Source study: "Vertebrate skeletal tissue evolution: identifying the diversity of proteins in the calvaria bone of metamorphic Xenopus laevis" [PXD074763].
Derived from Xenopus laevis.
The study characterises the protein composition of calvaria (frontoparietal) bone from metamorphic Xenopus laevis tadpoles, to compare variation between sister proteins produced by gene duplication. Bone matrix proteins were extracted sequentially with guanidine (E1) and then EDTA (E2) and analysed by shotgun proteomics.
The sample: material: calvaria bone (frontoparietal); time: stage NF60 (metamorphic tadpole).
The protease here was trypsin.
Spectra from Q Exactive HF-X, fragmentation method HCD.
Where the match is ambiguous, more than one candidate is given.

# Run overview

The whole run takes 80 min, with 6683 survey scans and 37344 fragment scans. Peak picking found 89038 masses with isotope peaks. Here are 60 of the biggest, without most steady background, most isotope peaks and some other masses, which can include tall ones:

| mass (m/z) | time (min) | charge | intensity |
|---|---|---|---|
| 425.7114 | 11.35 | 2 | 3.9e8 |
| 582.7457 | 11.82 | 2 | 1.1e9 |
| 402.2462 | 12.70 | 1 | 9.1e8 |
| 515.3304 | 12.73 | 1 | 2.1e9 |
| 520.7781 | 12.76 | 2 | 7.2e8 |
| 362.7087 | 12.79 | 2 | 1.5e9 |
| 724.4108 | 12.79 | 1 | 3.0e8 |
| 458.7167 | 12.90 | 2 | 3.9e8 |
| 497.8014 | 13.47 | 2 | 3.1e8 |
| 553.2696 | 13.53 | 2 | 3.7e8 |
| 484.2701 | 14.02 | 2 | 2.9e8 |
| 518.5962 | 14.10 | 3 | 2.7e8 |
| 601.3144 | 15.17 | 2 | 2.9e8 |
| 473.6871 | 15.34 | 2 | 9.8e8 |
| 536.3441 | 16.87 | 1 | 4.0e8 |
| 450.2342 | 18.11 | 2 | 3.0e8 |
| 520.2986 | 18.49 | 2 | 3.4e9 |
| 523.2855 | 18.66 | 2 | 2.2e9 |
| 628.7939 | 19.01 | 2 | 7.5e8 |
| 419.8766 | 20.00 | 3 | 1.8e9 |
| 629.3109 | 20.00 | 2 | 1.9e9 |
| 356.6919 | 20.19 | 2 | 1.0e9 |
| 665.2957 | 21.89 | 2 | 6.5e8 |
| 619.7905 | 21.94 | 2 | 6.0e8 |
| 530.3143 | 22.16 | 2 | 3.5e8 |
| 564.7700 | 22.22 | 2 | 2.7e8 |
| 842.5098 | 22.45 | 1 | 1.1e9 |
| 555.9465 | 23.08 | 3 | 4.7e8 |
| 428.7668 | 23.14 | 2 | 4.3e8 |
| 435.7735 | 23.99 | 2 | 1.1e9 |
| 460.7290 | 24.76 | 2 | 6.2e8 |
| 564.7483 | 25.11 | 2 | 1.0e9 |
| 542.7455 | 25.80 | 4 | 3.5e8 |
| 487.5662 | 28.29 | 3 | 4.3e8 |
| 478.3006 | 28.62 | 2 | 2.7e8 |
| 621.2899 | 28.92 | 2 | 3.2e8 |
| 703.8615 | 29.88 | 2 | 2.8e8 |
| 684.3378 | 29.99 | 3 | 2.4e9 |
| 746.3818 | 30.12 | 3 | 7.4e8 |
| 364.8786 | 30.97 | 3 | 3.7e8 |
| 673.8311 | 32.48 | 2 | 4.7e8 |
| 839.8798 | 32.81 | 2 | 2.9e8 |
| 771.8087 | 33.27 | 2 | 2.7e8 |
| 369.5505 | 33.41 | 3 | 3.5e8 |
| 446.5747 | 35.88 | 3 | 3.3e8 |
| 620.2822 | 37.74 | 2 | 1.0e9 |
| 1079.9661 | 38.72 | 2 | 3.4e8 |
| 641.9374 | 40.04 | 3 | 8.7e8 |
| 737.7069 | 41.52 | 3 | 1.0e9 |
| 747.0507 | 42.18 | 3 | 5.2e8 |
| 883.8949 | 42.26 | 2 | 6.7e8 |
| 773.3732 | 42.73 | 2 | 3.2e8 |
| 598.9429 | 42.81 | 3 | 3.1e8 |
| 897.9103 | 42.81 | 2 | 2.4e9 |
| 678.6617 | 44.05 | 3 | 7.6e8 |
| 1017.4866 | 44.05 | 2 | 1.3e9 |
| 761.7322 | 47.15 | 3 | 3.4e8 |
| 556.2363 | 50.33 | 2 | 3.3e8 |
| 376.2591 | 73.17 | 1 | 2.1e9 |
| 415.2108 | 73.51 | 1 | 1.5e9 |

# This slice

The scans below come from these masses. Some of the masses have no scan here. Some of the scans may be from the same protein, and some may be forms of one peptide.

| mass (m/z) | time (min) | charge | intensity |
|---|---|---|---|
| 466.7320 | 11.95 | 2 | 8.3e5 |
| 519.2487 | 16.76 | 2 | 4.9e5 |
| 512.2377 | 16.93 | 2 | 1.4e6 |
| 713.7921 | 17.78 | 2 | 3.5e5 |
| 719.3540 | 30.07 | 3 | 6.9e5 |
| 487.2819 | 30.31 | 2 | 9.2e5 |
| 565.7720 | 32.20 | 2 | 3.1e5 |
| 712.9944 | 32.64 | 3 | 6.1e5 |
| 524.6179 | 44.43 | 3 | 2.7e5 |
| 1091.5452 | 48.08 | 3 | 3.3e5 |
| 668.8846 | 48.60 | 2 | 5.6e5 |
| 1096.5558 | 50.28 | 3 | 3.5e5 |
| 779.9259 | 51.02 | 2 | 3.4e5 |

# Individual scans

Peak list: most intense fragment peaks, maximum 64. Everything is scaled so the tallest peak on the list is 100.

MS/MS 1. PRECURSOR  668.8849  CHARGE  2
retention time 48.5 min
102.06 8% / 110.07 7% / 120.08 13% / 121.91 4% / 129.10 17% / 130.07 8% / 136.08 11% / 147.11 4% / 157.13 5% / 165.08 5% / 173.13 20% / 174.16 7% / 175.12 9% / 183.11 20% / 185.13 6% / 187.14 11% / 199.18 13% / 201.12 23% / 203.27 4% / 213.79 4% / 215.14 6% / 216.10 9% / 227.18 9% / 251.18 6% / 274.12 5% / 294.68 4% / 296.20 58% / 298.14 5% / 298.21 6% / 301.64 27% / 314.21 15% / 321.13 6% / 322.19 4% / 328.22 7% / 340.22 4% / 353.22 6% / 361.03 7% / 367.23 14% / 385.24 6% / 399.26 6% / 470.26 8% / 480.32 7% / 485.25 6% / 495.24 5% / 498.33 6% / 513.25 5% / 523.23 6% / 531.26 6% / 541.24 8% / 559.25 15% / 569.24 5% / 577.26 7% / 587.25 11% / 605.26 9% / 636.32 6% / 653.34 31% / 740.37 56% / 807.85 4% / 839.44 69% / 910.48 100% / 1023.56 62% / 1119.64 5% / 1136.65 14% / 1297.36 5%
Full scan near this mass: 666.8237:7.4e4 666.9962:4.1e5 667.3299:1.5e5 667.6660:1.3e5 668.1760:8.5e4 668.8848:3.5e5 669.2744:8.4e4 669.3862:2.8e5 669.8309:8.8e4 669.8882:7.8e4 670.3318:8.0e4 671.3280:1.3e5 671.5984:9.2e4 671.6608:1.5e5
Fragment assignments:
y1: 175.12
y2: 322.19
y3: 485.25
y5: 653.34
y6: 740.37
y7: 839.44
y8: 910.48
y9: 1023.56
y10: 1136.65
b2: 201.12
b3: 314.21
b5: 498.33
y5-NH3: 636.32
b2-H2O: 183.11
b3-H2O: 296.20
b5-H2O: 480.32
a2: 173.13
internal LA-CO: 157.13
internal LA: 185.13
internal TI-CO: 187.14
internal IL-CO: 199.18
internal TI: 215.14
internal IL: 227.18
internal ILA: 298.21
internal TIL: 328.22
internal TILA: 399.26
immonium F: 120.08
immonium Y: 136.08
Sequence: VTILAVSPAYFR
Estimated confidence: 99%

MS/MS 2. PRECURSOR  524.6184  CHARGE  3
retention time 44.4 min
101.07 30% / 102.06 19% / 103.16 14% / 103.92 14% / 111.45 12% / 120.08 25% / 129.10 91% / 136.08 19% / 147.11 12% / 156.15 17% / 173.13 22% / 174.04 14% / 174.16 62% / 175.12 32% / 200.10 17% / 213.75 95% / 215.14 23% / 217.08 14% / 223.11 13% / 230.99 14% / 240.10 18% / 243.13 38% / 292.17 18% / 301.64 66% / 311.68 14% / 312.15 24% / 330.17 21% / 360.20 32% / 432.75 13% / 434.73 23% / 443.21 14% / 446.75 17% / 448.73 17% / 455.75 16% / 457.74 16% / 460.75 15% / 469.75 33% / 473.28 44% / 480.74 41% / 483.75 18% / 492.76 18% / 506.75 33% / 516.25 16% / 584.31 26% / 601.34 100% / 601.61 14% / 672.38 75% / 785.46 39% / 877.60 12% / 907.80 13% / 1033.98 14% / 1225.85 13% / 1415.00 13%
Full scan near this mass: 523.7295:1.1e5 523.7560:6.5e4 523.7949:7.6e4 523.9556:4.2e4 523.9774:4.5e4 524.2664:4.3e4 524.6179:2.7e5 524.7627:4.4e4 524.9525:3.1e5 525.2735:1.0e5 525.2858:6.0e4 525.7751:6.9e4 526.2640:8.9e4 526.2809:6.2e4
Fragment assignments:
y1: 175.12
y3: 360.20
y4: 473.28
y5: 601.34
y6: 672.38
y7: 785.46
b2: 243.13
b3: 330.17
y5-NH3: 584.31
b3-H2O: 312.15
a2: 215.14
immonium Q: 101.07
immonium E: 102.06
Sequence: LESLSEQLAQLNAR
Estimated confidence: 99%

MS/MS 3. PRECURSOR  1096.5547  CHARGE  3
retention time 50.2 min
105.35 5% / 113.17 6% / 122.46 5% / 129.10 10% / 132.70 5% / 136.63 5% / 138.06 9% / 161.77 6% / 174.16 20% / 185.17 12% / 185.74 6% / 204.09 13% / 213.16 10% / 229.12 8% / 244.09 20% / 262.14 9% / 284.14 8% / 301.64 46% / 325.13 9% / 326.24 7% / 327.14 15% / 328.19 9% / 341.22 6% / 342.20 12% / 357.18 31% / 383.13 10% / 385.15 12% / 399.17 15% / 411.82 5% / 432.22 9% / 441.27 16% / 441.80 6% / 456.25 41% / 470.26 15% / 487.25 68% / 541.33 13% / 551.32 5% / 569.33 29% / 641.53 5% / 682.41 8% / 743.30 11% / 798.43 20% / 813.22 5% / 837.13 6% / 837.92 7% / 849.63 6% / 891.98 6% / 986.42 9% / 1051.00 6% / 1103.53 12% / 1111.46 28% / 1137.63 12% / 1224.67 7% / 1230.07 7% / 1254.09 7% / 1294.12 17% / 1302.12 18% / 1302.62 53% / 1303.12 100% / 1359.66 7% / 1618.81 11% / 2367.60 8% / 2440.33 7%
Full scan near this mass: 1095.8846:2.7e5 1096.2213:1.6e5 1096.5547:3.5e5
Fragment assignments:
y2: 262.14
y4: 487.25
y7: 798.43
y10: 1137.63
y11: 1224.67
y24++: 1302.12
b2: 213.16
b3: 341.22
b4: 456.25
b5: 569.33
b6: 682.41
y1-H2O: 129.10
b5-H2O: 551.32
a2: 185.17
a5: 541.33
internal DAG: 244.09
internal DLI: 342.20
internal IQD: 357.18
internal PWD: 399.17
internal IQDL: 470.26
y24++ iso1: 1302.62
y24++ iso2: 1303.12
Sequence: VIQDLIPWDAGTDSGVTYESPNKPTIPQDK via the M+3 peak
Estimated confidence: 90%

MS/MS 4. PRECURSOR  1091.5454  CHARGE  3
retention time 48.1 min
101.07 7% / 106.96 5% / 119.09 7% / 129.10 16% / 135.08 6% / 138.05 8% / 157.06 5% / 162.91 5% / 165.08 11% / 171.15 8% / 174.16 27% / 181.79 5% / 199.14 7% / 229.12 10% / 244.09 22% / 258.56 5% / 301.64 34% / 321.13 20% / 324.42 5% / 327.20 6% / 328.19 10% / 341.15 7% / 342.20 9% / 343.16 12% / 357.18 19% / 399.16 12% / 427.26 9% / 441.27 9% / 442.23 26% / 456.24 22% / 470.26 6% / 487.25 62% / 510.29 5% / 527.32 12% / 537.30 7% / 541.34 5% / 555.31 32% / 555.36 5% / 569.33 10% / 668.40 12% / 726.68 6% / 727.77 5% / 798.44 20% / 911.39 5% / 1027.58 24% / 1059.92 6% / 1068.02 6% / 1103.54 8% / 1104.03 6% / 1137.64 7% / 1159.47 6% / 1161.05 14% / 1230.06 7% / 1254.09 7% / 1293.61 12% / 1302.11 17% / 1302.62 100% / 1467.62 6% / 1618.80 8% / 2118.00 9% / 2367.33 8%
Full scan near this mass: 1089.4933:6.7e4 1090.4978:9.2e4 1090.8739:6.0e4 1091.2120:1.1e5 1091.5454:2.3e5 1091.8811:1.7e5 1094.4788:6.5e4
Fragment assignments:
y4: 487.25
y7: 798.44
y14: 1618.80
y20++: 1068.02
y21++: 1103.54
y22++: 1161.05
y23++: 1254.09
y24++: 1302.62
b2: 199.14
b3: 327.20
b4: 442.23
b5: 555.31
b6: 668.40
y1-H2O: 129.10
y20-NH3: 2118.00
y24-H2O++: 1293.61
b5-H2O: 537.30
a2: 171.15
a5: 527.32
internal DL: 229.12
internal QD: 244.09
internal PQD: 341.15
internal DLI: 342.20
internal VQD: 343.16
internal QDL: 357.18
internal PWD: 399.16
internal VQDL: 456.24
immonium Q: 101.07
Sequence: VVQDLIPWDAGTDSGVTYESPN[Deamidated]KPTIPQDK via the M+1 peak
Estimated confidence: 75%
Close rivals: VVQDLIPWDAGTDSGVTYESPNKPTIPQDK via the M+2 peak, 15%
Either deamidation, or the instrument picked a heavier isotope.

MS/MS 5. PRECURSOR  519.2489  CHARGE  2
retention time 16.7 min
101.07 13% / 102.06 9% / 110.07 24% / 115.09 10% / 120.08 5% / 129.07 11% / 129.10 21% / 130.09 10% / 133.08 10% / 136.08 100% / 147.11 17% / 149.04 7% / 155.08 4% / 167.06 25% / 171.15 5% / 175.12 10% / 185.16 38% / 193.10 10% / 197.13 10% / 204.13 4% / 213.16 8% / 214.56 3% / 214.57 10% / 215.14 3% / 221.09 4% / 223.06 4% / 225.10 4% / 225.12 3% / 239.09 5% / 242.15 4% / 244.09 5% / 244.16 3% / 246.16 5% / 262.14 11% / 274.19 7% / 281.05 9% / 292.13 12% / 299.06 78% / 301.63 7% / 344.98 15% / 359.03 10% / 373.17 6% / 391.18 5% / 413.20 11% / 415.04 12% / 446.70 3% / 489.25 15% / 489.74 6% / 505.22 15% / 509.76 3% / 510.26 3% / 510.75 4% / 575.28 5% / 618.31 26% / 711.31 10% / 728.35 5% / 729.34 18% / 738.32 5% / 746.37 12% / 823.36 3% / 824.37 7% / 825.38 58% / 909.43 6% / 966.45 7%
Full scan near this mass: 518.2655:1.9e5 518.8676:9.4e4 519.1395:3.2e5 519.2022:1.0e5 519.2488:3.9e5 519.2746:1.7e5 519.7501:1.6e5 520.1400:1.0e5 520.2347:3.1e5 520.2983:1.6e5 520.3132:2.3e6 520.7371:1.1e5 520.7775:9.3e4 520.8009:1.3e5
Fragment assignments:
y1: 147.11
y2: 262.14
y3: 391.18
y4: 505.22
y5: 618.31
y6: 746.37
y7: 909.43
y8: 966.45
b2: 129.07
b3: 292.13
y1-H2O: 129.10
y1-NH3: 130.09
y3-H2O: 373.17
y6-H2O: 728.35
y6-NH3: 729.34
y7-NH3++: 446.70
a2: 101.07
immonium E: 102.06
immonium Y: 136.08
Sequence: AGYQLNEDK
Estimated confidence: 99%

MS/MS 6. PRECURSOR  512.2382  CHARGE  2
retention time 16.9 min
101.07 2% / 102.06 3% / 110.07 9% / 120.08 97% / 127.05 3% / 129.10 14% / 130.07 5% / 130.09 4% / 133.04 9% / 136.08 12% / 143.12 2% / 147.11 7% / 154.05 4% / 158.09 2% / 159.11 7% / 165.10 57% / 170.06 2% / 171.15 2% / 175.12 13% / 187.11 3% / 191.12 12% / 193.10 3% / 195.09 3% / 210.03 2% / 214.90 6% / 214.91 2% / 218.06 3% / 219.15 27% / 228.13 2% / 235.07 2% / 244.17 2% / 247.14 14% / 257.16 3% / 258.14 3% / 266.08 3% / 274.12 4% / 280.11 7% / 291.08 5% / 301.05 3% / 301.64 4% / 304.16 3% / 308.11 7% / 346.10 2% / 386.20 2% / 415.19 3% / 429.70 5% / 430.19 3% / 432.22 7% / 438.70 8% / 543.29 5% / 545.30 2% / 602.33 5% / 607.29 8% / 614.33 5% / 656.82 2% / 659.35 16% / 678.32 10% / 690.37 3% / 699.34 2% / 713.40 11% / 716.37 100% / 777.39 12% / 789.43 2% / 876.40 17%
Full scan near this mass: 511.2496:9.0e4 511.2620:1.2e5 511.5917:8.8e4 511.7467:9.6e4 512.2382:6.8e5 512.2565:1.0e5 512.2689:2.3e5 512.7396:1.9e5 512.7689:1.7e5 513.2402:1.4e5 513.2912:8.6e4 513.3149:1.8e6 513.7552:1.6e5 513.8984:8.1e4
Fragment assignments:
y1: 175.12
y2: 304.16
y3: 432.22
y4: 545.30
y5: 602.33
y6: 659.35
y7: 716.37
y8: 876.40
y8++: 438.70
b2: 308.11
y1-NH3: 158.09
y3-NH3: 415.19
y7-NH3: 699.34
y8-H2O++: 429.70
y8-NH3++: 430.19
a2: 280.11
internal C[Carbamidomethyl]G: 218.06
internal GGI: 228.13
immonium Q: 101.07
immonium E: 102.06
immonium F: 120.08
immonium C(cam): 133.04
Sequence: FC[Carbamidomethyl]GGGIQER
Estimated confidence: 99%

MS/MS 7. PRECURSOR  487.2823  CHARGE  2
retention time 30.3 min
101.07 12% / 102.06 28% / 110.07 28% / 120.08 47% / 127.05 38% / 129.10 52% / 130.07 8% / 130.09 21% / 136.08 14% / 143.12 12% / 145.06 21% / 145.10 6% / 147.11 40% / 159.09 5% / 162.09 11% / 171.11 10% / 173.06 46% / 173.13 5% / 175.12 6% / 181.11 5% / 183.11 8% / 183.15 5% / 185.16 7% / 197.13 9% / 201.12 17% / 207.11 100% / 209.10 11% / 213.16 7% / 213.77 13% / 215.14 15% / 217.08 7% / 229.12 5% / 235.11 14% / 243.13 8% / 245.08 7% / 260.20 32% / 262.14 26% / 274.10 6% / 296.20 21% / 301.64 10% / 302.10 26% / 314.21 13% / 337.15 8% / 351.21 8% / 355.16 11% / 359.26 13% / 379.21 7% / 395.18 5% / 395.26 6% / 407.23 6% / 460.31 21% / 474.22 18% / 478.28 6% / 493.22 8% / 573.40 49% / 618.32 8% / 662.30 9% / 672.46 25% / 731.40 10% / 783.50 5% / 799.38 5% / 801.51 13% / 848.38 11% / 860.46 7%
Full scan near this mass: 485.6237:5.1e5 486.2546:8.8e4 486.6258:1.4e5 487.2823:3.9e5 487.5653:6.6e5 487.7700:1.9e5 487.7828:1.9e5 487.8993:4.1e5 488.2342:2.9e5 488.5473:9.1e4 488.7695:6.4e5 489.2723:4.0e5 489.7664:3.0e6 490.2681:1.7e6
Fragment assignments:
y1: 147.11
y2: 260.20
y3: 359.26
y4: 460.31
y5: 573.40
y6: 672.46
y7: 801.51
b2: 173.06
b3: 302.10
y1-H2O: 129.10
y1-NH3: 130.09
y7-H2O: 783.50
a2: 145.06
a3: 274.10
precursor-H2O++: 478.28
internal VLT-H2O: 296.20
internal VLT: 314.21
immonium E: 102.06
Sequence: GDEVLTVIK
Estimated confidence: 99%

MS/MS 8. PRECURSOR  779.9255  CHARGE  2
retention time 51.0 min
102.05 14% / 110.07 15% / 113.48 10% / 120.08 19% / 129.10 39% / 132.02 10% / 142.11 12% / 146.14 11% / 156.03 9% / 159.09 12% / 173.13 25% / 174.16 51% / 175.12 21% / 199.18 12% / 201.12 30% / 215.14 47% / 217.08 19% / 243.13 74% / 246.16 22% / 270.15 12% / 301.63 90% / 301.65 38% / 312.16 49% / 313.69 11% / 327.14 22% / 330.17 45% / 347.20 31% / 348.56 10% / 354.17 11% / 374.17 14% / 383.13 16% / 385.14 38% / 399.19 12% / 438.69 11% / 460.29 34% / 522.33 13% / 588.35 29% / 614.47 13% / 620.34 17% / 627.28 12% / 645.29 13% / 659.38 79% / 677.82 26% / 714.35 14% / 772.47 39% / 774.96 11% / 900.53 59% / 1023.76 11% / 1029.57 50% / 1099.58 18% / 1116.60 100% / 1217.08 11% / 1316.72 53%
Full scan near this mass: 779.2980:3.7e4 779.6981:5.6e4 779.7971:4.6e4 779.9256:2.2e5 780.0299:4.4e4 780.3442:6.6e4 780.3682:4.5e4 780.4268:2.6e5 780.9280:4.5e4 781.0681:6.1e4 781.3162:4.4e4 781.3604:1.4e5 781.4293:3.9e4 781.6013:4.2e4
Fragment assignments:
y1: 175.12
y2: 246.16
y3: 347.20
y4: 460.29
y5: 588.35
y6: 659.38
y7: 772.47
y8: 900.53
y9: 1029.57
y10: 1116.60
y12: 1316.72
b2: 243.13
b3: 330.17
b3-H2O: 312.16
a2: 215.14
internal SL-CO: 173.13
internal SL: 201.12
internal ES: 217.08
immonium E: 102.05
Sequence: LESLSEQLAQLTAR
Estimated confidence: 99%

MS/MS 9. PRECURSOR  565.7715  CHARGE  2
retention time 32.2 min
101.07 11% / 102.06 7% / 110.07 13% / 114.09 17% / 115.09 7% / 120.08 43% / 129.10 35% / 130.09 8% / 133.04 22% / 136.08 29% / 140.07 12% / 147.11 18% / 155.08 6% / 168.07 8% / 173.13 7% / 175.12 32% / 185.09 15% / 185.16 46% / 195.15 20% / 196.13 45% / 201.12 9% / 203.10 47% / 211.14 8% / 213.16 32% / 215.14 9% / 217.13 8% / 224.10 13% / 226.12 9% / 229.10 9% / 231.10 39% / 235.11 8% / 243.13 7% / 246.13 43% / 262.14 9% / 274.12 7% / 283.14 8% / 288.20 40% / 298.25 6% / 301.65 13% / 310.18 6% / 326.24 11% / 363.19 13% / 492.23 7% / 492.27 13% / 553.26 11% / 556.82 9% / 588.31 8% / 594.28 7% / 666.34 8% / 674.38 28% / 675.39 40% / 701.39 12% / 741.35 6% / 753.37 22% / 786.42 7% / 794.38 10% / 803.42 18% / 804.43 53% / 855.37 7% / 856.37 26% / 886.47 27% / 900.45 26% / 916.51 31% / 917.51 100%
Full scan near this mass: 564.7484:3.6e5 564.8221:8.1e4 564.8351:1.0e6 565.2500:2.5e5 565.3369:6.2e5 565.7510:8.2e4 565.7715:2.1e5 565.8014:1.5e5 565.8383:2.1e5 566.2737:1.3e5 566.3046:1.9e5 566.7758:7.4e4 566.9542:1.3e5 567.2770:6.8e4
Fragment assignments:
y1: 147.11
y2: 310.18
y4: 553.26
y5: 666.34
y6: 753.37
y7: 900.45
b2: 231.10
y1-H2O: 129.10
y1-NH3: 130.09
a2: 203.10
immonium Q: 101.07
immonium E: 102.06
immonium F: 120.08
immonium Y: 136.08
Sequence: TEFSLDQYK
Estimated confidence: 99%

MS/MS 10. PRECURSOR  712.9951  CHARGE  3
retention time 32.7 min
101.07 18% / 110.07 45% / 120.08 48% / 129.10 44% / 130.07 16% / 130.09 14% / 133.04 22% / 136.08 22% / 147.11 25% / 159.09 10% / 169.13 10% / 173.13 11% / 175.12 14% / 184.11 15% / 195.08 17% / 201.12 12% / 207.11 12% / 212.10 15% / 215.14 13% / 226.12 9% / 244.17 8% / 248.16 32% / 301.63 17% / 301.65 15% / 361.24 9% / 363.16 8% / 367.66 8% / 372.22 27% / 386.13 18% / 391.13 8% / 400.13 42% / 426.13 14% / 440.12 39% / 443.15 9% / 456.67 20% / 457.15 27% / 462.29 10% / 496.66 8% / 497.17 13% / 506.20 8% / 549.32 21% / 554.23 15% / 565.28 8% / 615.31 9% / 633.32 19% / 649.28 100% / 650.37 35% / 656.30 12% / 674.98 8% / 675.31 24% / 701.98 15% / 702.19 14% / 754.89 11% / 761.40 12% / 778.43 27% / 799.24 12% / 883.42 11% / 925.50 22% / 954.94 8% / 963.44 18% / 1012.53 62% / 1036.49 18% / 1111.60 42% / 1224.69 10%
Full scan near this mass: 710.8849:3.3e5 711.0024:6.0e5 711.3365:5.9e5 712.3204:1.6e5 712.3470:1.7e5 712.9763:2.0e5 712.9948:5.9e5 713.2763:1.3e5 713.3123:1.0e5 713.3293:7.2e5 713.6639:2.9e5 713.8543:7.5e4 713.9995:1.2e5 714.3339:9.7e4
Fragment assignments:
y1: 147.11
y2: 248.16
y3: 361.24
y4: 462.29
y5: 549.32
y6: 650.37
y7: 778.43
y8: 925.50
y9: 1012.53
y10: 1111.60
y11: 1224.69
y15++: 883.42
y16++: 963.44
y17+++: 674.98
b2: 212.10
b7++: 457.15
y1-H2O: 129.10
y1-NH3: 130.09
y7-NH3: 761.40
y16-NH3++: 954.94
b2-NH3: 195.08
a2: 184.11
internal TI: 215.14
internal SFQ: 363.16
internal PC[Carbamidomethyl]DC[Carbamidomethyl]EH: 799.24
immonium Q: 101.07
immonium H: 110.07
immonium F: 120.08
immonium C(cam): 133.04
Sequence: NPC[Carbamidomethyl]DC[Carbamidomethyl]EHLVSFQTSTITK
Estimated confidence: 99%

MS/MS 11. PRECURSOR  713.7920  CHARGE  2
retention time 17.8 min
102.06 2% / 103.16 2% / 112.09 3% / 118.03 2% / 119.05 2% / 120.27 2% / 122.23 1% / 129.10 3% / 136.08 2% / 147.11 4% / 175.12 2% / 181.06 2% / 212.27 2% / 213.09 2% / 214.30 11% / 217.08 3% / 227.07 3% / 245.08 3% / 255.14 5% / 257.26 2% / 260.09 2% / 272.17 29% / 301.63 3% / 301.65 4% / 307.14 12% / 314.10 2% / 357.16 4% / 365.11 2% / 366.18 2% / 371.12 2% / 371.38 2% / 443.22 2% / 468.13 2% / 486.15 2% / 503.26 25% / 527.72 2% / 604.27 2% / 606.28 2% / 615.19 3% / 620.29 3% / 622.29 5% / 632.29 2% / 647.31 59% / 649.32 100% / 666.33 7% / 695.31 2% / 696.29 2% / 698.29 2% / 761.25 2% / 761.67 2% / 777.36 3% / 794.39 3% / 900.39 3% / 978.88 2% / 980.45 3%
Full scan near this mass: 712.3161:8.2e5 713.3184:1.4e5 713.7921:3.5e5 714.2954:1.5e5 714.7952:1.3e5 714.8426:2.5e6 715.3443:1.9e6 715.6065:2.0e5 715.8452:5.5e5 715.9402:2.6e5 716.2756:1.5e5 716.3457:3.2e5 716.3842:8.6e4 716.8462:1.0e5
Fragment assignments:
y1: 147.11
y2: 307.14
y4: 503.26
y5: 666.33
y6: 794.39
y8: 980.45
b2: 245.08
b7: 761.25
y1-H2O: 129.10
y6-NH3: 777.36
b2-H2O: 227.07
b3-H2O: 314.10
b5-H2O: 486.15
b6-H2O: 615.19
a1: 102.06
a2: 217.08
internal SDG: 260.09
internal PVC[Carbamidomethyl]: 357.16
immonium Y: 136.08
Sequence: EDSDGEQYPVC[Carbamidomethyl]K
Estimated confidence: 99%

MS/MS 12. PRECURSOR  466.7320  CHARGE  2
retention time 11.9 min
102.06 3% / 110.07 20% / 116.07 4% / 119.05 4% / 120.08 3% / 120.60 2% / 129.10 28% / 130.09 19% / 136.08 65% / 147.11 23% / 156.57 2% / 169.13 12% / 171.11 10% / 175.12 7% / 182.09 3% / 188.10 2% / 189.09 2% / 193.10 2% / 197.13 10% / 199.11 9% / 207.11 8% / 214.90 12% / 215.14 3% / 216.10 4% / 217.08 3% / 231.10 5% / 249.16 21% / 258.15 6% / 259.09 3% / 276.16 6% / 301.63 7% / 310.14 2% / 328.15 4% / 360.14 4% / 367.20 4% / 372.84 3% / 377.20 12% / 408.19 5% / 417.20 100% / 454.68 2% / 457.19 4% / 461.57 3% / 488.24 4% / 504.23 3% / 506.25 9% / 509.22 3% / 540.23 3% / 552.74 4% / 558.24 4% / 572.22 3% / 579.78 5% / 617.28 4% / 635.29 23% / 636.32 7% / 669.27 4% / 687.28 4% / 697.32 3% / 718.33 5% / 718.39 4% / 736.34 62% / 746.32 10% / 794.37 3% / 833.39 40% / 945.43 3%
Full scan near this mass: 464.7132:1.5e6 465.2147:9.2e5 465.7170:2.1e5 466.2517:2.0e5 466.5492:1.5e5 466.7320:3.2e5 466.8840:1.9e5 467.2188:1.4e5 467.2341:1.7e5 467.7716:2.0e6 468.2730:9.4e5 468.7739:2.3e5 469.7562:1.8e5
Fragment assignments:
y1: 147.11
y2: 276.16
y3: 377.20
y4: 506.25
y5: 635.29
y6: 736.34
y7: 833.39
y7++: 417.20
b2: 197.13
y1-H2O: 129.10
y1-NH3: 130.09
y2-H2O: 258.15
y4-H2O: 488.24
y5-H2O: 617.28
y6-H2O: 718.33
y7-H2O++: 408.19
a2: 169.13
internal PT-CO: 171.11
internal PT: 199.11
internal TE: 231.10
internal EE: 259.09
internal PTE-H2O: 310.14
internal PTE: 328.15
internal TEE: 360.14
internal PTEE: 457.19
internal PTEET: 558.24
internal PTEETE: 687.28
immonium E: 102.06
Sequence: VPTEETEK
Estimated confidence: 99%

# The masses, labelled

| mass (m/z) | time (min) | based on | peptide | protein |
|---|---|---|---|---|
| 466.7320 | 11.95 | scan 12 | VPTEETEK | spon1 |
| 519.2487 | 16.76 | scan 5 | AGYQLNEDK | matn4.S |
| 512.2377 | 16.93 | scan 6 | FC[Carbamidomethyl]GGGIQER | spon1 |
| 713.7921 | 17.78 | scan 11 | EDSDGEQYPVC[Carbamidomethyl]K | spon1 |
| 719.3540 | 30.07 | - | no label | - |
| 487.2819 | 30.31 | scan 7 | GDEVLTVIK | spon1 |
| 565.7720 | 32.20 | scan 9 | TEFSLDQYK | matn4.S |
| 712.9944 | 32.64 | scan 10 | NPC[Carbamidomethyl]DC[Carbamidomethyl]EHLVSFQTSTITK | matn4.S |
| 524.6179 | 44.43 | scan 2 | LESLSEQLAQLNAR | matn4.S |
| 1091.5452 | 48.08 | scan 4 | VVQDLIPWDAGTDSGVTYESPN[Deamidated]KPTIPQDK via the M+1 peak (uncertain) | spon1 |
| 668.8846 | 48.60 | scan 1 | VTILAVSPAYFR | spon1 |
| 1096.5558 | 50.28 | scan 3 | VIQDLIPWDAGTDSGVTYESPNKPTIPQDK via the M+3 peak | a variant or close relative of spon1 |
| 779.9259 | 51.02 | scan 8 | LESLSEQLAQLTAR | a variant or close relative of matn4.S |

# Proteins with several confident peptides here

- Scans 1, 3, 4, 6, 7, 11 and 12: 7 peptides of Spondin-1 (spon1, P35447) or of its close relatives.
- Scans 2, 5, 8, 9 and 10: 5 peptides of Matrilin-4 isoform X1 (matn4.S, A0A8J0TYU0) or of its close relatives.